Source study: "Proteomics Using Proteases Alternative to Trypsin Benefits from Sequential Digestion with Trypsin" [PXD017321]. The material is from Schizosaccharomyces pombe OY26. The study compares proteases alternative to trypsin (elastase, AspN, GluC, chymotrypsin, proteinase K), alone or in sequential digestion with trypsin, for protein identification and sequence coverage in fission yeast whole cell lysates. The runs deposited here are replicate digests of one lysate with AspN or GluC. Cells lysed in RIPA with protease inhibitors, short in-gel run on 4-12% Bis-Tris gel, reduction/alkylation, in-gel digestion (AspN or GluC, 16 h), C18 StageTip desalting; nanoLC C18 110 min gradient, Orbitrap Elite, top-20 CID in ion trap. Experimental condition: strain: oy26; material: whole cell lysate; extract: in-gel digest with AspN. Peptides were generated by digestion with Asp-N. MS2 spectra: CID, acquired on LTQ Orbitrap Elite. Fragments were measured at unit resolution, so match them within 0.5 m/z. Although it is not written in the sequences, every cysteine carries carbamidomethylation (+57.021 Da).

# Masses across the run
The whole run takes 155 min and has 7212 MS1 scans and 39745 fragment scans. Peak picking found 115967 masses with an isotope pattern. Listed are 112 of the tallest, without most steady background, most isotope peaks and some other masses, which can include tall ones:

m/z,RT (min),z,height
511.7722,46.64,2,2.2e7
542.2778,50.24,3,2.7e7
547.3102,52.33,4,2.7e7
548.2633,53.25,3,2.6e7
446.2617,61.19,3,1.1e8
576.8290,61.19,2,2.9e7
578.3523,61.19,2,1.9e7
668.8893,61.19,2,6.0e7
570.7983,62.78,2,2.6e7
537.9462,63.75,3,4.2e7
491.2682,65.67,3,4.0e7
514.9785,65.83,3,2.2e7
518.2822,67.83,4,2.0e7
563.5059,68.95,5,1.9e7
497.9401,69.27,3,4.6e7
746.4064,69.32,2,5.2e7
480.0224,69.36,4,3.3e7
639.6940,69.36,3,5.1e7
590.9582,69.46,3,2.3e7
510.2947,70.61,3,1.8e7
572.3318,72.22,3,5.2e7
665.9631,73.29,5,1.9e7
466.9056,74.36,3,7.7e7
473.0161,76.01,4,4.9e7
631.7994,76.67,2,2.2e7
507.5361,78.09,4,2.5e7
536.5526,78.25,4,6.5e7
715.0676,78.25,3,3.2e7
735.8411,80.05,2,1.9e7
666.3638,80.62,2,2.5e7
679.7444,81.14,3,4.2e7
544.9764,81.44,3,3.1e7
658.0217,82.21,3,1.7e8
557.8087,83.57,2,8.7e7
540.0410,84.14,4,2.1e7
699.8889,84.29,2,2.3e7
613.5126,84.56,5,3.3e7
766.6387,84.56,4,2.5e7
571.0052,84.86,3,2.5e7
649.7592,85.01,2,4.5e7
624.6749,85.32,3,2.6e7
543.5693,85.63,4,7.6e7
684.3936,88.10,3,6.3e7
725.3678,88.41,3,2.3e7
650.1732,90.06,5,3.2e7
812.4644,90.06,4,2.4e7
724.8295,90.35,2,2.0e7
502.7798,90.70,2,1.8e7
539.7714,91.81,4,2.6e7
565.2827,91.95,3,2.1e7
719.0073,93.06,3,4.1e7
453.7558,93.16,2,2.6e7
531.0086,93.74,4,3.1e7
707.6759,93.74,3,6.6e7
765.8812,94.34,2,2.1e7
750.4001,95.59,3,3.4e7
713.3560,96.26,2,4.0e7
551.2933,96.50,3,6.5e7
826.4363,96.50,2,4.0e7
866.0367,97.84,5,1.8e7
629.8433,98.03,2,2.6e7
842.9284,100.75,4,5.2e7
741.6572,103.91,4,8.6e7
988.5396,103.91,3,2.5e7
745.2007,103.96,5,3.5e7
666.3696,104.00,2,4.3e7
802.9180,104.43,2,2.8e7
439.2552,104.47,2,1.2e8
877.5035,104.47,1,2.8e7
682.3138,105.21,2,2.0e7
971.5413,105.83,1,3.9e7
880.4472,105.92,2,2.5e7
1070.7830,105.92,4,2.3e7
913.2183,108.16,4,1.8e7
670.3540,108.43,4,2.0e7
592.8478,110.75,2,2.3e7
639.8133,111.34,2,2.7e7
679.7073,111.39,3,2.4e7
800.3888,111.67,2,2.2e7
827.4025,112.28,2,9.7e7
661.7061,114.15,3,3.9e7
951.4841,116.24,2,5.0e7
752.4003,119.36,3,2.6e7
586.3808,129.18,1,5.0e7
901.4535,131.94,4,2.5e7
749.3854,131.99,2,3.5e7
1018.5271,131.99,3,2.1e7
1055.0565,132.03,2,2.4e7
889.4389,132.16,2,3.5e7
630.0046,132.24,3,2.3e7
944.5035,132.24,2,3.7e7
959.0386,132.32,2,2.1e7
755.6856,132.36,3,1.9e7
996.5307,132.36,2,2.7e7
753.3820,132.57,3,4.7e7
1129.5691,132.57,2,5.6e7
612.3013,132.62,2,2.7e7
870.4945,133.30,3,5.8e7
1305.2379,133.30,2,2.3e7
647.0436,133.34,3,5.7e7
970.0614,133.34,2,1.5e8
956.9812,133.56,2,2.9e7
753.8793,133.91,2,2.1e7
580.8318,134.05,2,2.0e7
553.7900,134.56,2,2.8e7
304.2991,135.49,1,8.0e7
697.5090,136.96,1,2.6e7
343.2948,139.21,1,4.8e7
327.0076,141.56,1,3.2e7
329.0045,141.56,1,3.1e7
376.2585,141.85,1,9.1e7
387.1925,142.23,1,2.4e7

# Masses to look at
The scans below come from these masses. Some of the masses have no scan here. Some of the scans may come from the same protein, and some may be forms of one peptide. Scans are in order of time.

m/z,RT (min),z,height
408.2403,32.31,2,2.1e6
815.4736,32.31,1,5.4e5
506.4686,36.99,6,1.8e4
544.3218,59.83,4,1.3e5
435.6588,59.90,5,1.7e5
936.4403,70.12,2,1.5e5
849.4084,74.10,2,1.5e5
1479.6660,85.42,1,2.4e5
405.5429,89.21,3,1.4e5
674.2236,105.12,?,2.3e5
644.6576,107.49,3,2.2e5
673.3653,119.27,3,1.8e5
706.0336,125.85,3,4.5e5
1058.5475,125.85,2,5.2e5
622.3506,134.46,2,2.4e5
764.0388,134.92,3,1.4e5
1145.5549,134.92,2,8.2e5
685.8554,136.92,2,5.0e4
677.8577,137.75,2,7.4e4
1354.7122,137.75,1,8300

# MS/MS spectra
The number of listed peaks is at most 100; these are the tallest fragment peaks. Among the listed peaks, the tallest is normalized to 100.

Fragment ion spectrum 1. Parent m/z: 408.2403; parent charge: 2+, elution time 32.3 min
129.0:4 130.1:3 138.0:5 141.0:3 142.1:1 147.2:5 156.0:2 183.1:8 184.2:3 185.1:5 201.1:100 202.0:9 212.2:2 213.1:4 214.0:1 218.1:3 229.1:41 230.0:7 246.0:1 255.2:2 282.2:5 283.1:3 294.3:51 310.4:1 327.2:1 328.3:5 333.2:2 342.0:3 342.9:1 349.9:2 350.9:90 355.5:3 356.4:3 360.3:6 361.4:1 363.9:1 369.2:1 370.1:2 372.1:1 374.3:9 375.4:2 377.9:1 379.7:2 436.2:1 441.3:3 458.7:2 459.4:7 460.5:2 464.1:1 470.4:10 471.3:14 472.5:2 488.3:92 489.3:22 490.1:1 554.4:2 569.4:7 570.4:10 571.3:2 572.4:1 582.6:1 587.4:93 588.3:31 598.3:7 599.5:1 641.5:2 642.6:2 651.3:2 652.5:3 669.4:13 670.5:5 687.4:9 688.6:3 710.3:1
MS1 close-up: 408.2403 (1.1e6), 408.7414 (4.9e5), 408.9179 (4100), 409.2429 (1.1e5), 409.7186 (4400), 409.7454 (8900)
Peptide candidates:
#1 DLVNRAK [confident]
From: Small ribosomal subunit protein uS10 (rps20, O74893)
Assignments: 147.2 (y1) | 201.1 (a2) | 218.1 (y2) | 229.1 (b2) | 294.3 (y5 2+) | 328.3 (b3) | 350.9 (y6 2+) | 374.3 (y3) | 375.4 (y3 isotope) | 471.3 (y4-NH3) | 488.3 (y4) | 489.3 (y4 isotope) | 569.4 (y5-H2O) | 570.4 (y5-NH3 or a5) | 587.4 (y5) | 588.3 (y5 isotope) | 598.3 (b5) | 669.4 (b6) | 670.5 (b6 isotope)

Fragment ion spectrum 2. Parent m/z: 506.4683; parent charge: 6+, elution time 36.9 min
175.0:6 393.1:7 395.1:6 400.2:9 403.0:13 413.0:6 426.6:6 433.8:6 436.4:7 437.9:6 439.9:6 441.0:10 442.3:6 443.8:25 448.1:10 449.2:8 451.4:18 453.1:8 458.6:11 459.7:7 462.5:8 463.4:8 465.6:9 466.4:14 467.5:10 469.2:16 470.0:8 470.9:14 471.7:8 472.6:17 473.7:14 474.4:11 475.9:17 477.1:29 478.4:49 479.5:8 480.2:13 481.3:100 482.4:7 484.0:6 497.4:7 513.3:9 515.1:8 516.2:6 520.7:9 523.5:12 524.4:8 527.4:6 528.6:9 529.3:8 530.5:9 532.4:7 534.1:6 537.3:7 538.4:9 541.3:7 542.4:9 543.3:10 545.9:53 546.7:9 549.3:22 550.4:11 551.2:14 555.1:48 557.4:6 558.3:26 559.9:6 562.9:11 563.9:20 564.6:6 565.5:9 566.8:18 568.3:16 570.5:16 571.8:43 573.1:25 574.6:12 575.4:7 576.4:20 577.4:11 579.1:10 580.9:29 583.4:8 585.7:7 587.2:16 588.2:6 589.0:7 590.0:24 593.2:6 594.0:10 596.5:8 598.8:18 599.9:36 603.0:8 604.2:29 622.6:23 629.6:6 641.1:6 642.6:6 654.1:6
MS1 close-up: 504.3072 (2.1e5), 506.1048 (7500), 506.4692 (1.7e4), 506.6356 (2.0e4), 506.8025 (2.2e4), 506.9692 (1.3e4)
Peptide candidates: no reliable match

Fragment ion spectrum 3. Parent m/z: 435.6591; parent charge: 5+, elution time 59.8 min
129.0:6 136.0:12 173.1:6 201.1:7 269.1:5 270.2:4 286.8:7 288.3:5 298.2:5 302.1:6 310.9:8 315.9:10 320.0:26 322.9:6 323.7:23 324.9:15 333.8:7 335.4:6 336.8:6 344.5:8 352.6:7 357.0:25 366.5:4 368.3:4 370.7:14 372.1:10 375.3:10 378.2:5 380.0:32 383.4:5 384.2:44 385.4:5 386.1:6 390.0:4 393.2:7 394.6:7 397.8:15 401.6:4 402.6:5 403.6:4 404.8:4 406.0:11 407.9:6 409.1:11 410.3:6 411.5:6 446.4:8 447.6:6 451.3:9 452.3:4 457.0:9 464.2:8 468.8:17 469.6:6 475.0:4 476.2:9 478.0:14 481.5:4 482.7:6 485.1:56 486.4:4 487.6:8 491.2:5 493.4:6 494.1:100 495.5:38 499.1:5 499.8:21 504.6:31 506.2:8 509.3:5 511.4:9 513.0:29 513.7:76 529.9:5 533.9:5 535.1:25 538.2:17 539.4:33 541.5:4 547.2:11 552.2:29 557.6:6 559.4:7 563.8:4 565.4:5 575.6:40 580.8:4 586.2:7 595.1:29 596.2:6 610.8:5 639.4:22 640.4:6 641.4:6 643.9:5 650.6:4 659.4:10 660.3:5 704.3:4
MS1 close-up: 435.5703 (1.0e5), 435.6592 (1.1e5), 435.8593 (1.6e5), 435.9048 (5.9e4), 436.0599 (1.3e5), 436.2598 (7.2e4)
Peptide candidates:
#1 DIRAGKVITAYEVAKLGKNK [confident]
From: Protein sds23/moc1 (sds23, Q09826)
Assignments: 136.0 (Imm-Y) | 370.7 (b7 2+) | 380.0 (y7 2+) | 384.2 (y10 3+) | 446.4 (y4) | 478.0 (b9 2+) | 494.1 (y9 2+) | 513.7 (b10 2+) | 539.4 (b15 3+) | 559.4 (y5) | 575.6 (y10 2+) | 595.1 (b11 2+) | 659.4 (b12 2+)

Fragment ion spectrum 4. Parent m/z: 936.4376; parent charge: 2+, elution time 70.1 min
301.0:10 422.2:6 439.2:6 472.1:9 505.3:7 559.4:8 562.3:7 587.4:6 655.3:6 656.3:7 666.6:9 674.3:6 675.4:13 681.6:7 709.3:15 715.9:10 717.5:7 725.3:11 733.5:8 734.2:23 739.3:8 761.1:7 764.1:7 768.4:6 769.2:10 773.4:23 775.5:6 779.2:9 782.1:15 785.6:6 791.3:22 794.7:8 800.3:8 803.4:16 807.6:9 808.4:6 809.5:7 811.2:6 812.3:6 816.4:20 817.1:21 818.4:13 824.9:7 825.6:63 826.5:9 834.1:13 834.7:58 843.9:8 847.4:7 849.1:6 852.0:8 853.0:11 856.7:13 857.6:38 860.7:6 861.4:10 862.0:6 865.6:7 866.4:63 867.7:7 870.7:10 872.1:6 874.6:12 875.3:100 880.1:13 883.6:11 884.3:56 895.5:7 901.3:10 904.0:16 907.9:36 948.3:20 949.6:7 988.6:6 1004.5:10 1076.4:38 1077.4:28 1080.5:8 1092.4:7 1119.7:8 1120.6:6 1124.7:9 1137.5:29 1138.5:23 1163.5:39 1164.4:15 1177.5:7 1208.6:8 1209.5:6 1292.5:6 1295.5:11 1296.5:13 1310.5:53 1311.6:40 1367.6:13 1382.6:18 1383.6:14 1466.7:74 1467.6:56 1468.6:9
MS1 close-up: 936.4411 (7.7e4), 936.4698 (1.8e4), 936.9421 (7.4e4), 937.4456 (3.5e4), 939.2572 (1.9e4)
Peptide candidates:
#1 SSDSLSSAGRQSFGVNSVS [confident]
From: Protein sds23/moc1 (sds23, Q09826)
Assignments: 472.1 (b5-H2O) | 505.3 (y5) | 562.3 (y6) | 709.3 (y7) | 948.3 (b10) | 1076.4 (b11) | 1077.4 (b11 isotope) | 1080.5 (y10) | 1137.5 (y11) | 1138.5 (y11 isotope) | 1163.5 (b12) | 1164.4 (b12 isotope) | 1208.6 (y12) | 1209.5 (y12 isotope) | 1292.5 (b13-H2O) | 1295.5 (y13) | 1310.5 (b13) | 1311.6 (b13 isotope) | 1367.6 (b14) | 1382.6 (y14) | 1383.6 (y14 isotope) | 1466.7 (b15) | 1467.6 (b15 isotope)

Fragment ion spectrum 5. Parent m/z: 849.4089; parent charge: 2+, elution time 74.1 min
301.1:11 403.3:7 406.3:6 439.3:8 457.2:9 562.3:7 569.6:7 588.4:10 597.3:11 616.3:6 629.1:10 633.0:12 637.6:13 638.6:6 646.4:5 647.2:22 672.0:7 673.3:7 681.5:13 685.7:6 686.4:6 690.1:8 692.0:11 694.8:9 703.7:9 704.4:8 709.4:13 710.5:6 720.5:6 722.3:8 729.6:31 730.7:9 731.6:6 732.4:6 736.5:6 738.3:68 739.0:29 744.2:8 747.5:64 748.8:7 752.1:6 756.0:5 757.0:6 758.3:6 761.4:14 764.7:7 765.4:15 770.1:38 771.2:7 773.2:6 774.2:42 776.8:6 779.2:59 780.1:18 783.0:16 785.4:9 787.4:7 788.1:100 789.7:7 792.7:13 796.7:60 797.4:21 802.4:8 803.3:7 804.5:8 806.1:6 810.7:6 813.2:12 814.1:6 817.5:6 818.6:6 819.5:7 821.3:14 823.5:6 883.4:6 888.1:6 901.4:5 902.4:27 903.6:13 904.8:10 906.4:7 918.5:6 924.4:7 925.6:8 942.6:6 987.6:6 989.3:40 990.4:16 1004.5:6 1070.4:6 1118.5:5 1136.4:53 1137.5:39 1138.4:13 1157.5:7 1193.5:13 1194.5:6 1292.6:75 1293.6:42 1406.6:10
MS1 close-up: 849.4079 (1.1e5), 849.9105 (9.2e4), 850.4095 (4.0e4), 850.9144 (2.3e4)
Relative to scan 4, this peptide measures about 174.06 Da lighter. Recurring here: that scan's y6, y7 and y11. Shifted by that mass: that scan's b10 to 774.2 (b8 here), b11 to 902.4 (b9 here), b12 to 989.3 (b10 here), b13 to 1136.4 (b11 here), b14 to 1193.5 (b12 here).
Peptide candidates:
#1 DSLSSAGRQSFGVNSVS [confident]
From: Protein sds23/moc1 (sds23, Q09826)
Assignments: 403.3 (b4) | 562.3 (y6) | 597.3 (b12 2+) | 692.0 (y14 2+) | 709.4 (y7) | 710.5 (y7 isotope) | 747.5 (b15 2+) | 774.2 (b8) | 902.4 (b9) | 906.4 (y9-H2O) | 924.4 (y9) | 989.3 (b10) | 990.4 (b10 isotope) | 1118.5 (b11-H2O) | 1136.4 (b11) | 1137.5 (y11) | 1138.4 (y11 isotope) | 1193.5 (b12) | 1194.5 (b12 isotope) | 1292.6 (b13) | 1293.6 (b13 isotope) | 1406.6 (b14)

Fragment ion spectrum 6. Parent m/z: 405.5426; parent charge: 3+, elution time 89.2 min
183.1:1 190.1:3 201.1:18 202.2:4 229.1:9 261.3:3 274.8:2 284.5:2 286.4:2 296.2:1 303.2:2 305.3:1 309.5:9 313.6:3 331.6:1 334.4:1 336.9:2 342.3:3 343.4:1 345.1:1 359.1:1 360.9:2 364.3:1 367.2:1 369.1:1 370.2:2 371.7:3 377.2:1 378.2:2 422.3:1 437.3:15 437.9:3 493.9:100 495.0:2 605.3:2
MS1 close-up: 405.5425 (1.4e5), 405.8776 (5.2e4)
Peptide candidates:
#1 DIIMHPWFR [confident]
From: cAMP-dependent protein kinase catalytic subunit (pka1, P40376)
Assignments: 201.1 (a2) | 229.1 (b2) | 303.2 (y4 2+) | 342.3 (b3) | 371.7 (y5 2+) | 437.3 (y6 2+) | 493.9 (y7 2+)

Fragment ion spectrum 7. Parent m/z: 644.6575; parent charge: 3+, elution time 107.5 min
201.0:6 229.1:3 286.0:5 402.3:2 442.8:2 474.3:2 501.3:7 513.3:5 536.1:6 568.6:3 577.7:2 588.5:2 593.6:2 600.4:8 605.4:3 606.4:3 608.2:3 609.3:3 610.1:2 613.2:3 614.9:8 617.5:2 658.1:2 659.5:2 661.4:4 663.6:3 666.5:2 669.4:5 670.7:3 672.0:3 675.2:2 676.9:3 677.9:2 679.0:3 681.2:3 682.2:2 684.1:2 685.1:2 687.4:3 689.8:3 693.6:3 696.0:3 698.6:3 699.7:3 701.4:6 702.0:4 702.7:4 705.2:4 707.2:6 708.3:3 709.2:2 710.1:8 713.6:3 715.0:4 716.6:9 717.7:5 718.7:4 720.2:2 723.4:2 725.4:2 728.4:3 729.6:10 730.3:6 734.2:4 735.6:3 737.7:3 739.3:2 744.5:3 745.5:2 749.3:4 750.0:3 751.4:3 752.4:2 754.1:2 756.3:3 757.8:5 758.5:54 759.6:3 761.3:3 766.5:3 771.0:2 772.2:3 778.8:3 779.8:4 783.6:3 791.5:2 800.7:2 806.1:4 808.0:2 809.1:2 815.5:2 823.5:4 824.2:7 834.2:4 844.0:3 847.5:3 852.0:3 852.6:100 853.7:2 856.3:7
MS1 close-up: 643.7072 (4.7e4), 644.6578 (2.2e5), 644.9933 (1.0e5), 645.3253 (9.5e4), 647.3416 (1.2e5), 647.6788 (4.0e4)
Peptide candidates:
#1 DIGMGGMAEWRNIVGRVA [confident]
From: Probable thymidylate synthase (SPAC15E1.04, Q9UTI7)
Assignments: 229.1 (b2) | 286.0 (b3) | 402.3 (y4) | 501.3 (y5) | 614.9 (b17 3+) | 716.6 (b13 2+) | 728.4 (y7) | 729.6 (y13 2+) | 758.5 (y14 2+) | 852.6 (y16 2+)

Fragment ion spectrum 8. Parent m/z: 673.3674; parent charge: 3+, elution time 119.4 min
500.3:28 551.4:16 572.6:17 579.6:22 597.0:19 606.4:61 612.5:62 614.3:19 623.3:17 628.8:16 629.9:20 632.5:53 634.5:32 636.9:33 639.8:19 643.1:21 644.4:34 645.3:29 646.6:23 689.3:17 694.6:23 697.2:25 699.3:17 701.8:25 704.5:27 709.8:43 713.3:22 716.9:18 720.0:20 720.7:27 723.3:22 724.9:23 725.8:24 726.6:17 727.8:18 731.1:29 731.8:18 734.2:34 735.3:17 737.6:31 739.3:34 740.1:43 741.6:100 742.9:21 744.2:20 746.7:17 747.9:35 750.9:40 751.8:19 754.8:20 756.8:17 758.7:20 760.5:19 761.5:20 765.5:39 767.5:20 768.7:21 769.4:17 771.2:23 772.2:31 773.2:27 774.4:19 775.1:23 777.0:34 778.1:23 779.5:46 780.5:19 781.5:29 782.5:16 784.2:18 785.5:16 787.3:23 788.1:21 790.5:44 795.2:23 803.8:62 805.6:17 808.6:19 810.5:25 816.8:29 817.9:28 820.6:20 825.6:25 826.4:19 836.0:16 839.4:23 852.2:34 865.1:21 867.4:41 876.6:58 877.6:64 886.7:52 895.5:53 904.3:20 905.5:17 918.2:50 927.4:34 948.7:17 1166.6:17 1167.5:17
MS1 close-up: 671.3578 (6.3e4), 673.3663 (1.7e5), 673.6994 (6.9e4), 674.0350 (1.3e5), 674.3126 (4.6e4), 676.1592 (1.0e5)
Peptide candidates:
#1 DLSALPIVAAKGSNEIATTF [confident]
From: Protein sds23/moc1 (sds23, Q09826)
Assignments: 500.3 (b5) | 612.5 (b13 2+) | 734.2 (b15 2+) | 790.5 (b16 2+) | 852.2 (y17 2+) | 876.6 (b18 2+) | 895.5 (y18 2+) | 927.4 (b19 2+)

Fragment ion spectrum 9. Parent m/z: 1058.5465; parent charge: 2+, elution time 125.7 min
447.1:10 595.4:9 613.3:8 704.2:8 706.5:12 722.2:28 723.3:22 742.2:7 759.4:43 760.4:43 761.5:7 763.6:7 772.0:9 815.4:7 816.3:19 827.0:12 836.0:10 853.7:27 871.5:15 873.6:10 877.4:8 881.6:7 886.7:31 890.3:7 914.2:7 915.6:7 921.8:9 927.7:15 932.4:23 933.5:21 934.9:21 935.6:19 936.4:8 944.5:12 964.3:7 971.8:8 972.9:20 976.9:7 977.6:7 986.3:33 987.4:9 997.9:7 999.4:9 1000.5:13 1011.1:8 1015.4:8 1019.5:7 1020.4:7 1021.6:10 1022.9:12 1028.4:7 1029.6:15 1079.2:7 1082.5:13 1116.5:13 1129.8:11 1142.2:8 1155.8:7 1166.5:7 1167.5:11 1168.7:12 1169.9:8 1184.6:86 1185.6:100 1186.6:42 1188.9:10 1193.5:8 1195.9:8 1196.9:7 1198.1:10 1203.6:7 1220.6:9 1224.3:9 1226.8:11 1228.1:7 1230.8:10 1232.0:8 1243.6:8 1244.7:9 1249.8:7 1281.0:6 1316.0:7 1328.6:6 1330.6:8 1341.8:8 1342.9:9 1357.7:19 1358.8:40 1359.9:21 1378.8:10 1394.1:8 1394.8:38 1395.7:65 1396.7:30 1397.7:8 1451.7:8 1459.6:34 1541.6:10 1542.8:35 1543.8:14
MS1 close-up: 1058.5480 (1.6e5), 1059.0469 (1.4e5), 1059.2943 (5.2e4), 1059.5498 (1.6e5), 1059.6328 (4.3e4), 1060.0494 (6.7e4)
Peptide candidates:
#1 DFLAQFPIPTNLPSNKWQ [confident]
From: Protein sds23/moc1 (sds23, Q09826)
Assignments: 447.1 (b4) | 722.2 (b6) | 759.4 (y6) | 927.7 (y16 2+) | 932.4 (b8) | 1029.6 (b9) | 1166.5 (y10-H2O) | 1184.6 (y10) | 1244.7 (b11) | 1357.7 (b12) | 1394.8 (y12) | 1541.6 (y13 or b14)

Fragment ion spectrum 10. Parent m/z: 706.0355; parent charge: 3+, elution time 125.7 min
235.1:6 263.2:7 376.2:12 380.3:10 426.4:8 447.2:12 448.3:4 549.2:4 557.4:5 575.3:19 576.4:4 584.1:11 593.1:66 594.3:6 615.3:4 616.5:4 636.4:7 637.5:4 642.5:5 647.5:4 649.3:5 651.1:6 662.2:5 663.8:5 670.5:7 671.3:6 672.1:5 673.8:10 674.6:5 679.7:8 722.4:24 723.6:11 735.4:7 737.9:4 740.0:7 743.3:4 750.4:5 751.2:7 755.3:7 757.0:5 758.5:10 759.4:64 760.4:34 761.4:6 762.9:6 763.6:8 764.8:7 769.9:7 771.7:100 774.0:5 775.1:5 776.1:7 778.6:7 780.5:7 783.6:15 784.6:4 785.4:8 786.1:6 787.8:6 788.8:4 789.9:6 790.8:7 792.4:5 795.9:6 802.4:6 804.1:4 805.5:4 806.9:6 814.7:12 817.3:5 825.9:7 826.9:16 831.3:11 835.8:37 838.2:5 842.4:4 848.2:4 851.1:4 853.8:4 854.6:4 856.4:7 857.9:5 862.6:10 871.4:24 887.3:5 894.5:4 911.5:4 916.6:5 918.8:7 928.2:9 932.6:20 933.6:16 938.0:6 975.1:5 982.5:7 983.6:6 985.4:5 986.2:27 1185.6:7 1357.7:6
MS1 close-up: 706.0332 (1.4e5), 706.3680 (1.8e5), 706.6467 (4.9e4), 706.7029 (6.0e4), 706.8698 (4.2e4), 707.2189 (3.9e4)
The same neutral mass as scan 9, in a different charge state and at about the same time. Shared peaks include that scan's b4, b6, b8, b12 and y6.
Peptide candidates:
#1 DFLAQFPIPTNLPSNKWQ [confident]
From: Protein sds23/moc1 (sds23, Q09826)
Assignments: 235.1 (a2) | 263.2 (b2) | 376.2 (b3) | 380.3 (y6 2+) | 447.2 (b4) | 448.3 (b4 isotope) | 575.3 (y4 or b5) | 593.1 (y10 2+) | 679.7 (b12 2+) | 722.4 (b6) | 759.4 (y6) | 760.4 (y6 isotope) | 771.7 (y13 2+ or b14 2+) | 802.4 (b7-NH3) | 835.8 (y14 2+) | 871.4 (y15 2+) | 932.6 (b8) | 1357.7 (b12)

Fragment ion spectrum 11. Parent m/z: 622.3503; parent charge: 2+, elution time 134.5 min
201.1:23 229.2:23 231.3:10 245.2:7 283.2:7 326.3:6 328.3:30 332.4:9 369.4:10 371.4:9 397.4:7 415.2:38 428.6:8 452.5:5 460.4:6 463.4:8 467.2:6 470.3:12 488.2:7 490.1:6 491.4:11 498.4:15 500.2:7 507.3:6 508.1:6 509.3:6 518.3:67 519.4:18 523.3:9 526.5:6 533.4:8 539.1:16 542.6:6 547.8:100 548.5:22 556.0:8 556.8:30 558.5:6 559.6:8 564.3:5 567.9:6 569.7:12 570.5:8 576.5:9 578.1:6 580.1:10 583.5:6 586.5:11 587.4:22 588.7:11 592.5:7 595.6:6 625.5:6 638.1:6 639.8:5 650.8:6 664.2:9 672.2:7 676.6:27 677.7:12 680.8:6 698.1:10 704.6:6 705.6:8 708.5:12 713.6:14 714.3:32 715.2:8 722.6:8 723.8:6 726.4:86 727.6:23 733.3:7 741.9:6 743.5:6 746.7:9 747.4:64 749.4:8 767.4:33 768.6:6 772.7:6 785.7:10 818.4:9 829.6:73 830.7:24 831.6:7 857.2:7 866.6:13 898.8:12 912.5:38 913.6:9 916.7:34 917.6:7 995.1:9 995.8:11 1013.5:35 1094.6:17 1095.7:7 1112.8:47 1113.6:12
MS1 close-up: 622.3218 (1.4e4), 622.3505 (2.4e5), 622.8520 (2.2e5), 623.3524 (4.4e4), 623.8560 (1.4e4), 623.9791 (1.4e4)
Peptide candidates:
#1 DLVSPLTWTVI [confident]
From: Protein cft1 (cft1, O74733)
Assignments: 201.1 (a2) | 229.2 (b2) | 231.3 (y2) | 328.3 (b3) | 332.4 (y3) | 397.4 (b4-H2O) | 415.2 (b4) | 518.3 (y4) | 519.4 (y4 isotope) | 625.5 (b6) | 708.5 (b7-H2O) | 726.4 (b7) | 727.6 (b7 isotope) | 829.6 (y7) | 830.7 (y7 isotope) | 912.5 (b8) | 913.6 (b8 isotope) | 916.7 (y8) | 917.6 (y8 isotope) | 1013.5 (b9) | 1094.6 (b10-H2O) | 1095.7 (b10-H2O isotope) | 1112.8 (b10) | 1113.6 (b10 isotope)

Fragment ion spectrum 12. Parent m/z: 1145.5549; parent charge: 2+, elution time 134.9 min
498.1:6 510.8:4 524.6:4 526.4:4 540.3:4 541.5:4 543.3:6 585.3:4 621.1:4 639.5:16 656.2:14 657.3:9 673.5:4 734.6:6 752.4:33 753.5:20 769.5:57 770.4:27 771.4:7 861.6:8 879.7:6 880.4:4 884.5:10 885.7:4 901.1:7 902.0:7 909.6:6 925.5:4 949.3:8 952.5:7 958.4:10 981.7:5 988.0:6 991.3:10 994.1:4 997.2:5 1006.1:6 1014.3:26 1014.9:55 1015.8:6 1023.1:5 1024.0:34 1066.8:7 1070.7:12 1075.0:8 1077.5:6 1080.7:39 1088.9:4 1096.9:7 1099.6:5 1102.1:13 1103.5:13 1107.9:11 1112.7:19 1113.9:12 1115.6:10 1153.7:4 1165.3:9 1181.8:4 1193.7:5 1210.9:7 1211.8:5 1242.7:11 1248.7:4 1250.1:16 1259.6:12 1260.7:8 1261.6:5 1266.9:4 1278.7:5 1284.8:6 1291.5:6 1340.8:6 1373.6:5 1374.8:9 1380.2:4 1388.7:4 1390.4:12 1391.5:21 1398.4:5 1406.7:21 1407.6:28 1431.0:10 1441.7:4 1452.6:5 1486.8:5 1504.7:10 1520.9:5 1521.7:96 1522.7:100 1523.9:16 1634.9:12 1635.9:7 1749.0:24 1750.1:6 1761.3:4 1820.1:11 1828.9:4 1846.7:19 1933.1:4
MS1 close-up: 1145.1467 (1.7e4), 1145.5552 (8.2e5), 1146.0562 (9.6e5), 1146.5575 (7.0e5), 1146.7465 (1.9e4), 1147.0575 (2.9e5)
Peptide candidates:
#1 DNEIALIDPETSMEEASSILI [fairly confident]
From: Protein sds23/moc1 (sds23, Q09826)
Assignments: 543.3 (b5) | 585.3 (y6-H2O) | 639.5 (b6-NH3) | 656.2 (b6) | 752.4 (b7-NH3) | 753.5 (b7-NH3 isotope) | 769.5 (b7) | 770.4 (b7 isotope) | 861.6 (y8) | 884.5 (b8) | 1193.7 (b11-H2O) | 1291.5 (y12-H2O) | 1388.7 (y13-H2O) | 1406.7 (y13) | 1521.7 (y14) | 1522.7 (y14 isotope) | 1634.9 (y15) | 1635.9 (y15 isotope) | 1828.9 (b17-NH3)

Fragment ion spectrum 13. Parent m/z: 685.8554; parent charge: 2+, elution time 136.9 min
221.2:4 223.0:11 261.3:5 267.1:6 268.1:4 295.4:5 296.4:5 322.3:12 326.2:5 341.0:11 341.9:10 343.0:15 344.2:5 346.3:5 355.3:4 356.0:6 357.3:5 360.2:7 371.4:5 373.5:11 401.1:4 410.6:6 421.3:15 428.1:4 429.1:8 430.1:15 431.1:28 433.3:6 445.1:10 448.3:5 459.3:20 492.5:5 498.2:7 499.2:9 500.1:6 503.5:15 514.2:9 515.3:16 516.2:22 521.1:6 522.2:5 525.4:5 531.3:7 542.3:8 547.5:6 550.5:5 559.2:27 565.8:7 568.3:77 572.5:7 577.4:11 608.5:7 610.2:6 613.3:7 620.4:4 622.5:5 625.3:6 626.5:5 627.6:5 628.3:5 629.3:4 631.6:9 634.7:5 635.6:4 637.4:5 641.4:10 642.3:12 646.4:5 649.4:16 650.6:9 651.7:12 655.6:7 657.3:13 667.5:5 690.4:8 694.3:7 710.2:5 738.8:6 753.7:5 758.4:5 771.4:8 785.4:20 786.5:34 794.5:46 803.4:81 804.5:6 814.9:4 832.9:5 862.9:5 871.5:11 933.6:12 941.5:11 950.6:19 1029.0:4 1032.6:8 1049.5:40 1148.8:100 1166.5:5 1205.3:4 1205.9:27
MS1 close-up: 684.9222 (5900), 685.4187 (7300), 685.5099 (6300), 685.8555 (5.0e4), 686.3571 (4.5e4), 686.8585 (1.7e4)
Peptide candidates:
#1 DLNSFLLM(+15.99)VVGF [confident]
From: Protein sds23/moc1 (sds23, Q09826)
Assignments: 223.0 (y2) | 322.3 (y3) | 326.2 (b3-NH3) | 343.0 (b3) | 421.3 (y4) | 430.1 (b4) | 559.2 (b5-H2O) | 568.3 (y5) | 577.4 (b5) | 690.4 (b6) | 785.4 (b7-H2O) | 786.5 (b7-NH3) | 794.5 (y7) | 803.4 (b7) | 804.5 (b7 isotope) | 941.5 (y8) | 950.6 (b8) | 1032.6 (b9-NH3) | 1049.5 (b9) | 1148.8 (b10)

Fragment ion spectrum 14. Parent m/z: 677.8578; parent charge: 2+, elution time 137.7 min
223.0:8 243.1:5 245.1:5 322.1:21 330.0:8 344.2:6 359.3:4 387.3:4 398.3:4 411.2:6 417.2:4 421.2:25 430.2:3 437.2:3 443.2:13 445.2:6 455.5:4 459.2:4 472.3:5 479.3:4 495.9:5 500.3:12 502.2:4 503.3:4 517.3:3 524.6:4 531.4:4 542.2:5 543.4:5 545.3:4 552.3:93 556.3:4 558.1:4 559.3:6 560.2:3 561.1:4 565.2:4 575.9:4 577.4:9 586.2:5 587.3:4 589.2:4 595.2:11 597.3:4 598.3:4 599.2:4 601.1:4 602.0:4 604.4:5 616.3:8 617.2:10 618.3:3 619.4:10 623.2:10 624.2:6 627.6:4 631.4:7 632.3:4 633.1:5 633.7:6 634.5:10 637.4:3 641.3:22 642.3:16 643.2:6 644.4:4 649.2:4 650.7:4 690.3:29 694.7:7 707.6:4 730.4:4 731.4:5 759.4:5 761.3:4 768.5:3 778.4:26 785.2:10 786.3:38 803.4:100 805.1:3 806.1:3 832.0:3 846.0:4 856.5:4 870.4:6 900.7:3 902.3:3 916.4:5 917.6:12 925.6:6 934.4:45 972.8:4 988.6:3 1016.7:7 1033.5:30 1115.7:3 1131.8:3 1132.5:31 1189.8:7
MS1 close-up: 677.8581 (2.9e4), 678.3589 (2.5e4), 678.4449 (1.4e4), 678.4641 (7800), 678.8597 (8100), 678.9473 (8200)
Against scan 13, this peptide measures about 16.00 Da lighter. Recurring here: that scan's b4, b5, b6, b7, y2, y3 and y4. Shifted by that mass: that scan's b8 to 934.4, b9 to 1033.5, b10 to 1132.5, y5 to 552.3, y7 to 778.4.
Peptide candidates:
#1 DLNSFLLMVVGF [confident]
From: Protein sds23/moc1 (sds23, Q09826)
Assignments: 223.0 (y2) | 322.1 (y3) | 421.2 (y4) | 430.2 (b4) | 552.3 (y5) | 559.3 (b5-H2O) | 577.4 (b5) | 690.3 (b6) | 778.4 (y7) | 786.3 (b7-NH3) | 803.4 (b7) | 916.4 (b8-H2O) | 934.4 (b8) | 1033.5 (b9) | 1132.5 (b10)

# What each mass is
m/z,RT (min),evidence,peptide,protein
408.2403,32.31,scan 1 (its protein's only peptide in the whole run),DLVNRAK,rps20 (rests on one peptide)
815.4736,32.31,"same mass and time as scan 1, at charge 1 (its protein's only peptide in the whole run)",DLVNRAK,rps20 (rests on one peptide)
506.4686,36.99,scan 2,unassigned,-
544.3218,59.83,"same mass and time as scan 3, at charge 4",DIRAGKVITAYEVAKLGKNK,sds23
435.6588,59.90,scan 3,DIRAGKVITAYEVAKLGKNK,sds23
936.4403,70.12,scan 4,SSDSLSSAGRQSFGVNSVS,sds23
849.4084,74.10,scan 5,DSLSSAGRQSFGVNSVS,sds23
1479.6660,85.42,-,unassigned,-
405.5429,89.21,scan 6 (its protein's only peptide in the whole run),DIIMHPWFR,pka1 (rests on one peptide)
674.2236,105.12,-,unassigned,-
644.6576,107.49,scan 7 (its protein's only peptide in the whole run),DIGMGGMAEWRNIVGRVA,SPAC15E1.04 (rests on one peptide)
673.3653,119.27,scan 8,DLSALPIVAAKGSNEIATTF,sds23
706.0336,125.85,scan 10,DFLAQFPIPTNLPSNKWQ,sds23
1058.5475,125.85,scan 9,DFLAQFPIPTNLPSNKWQ,sds23
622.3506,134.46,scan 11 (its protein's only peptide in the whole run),DLVSPLTWTVI,cft1 (rests on one peptide)
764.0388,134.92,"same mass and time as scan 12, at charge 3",DNEIALIDPETSMEEASSILI,sds23
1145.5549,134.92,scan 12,DNEIALIDPETSMEEASSILI,sds23
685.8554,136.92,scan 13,DLNSFLLM(+15.99)VVGF,sds23
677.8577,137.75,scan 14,DLNSFLLMVVGF,sds23
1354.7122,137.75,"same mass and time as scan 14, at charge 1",DLNSFLLMVVGF,sds23

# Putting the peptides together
- Scans 3, 4, 5, 8, 9, 10, 12, 13 and 14: 7 peptides of Protein sds23/moc1 (sds23, Q09826). These scans cover residues 7-43, 52-72, 75-94, 98-109 and 123-142 of its 408 residues.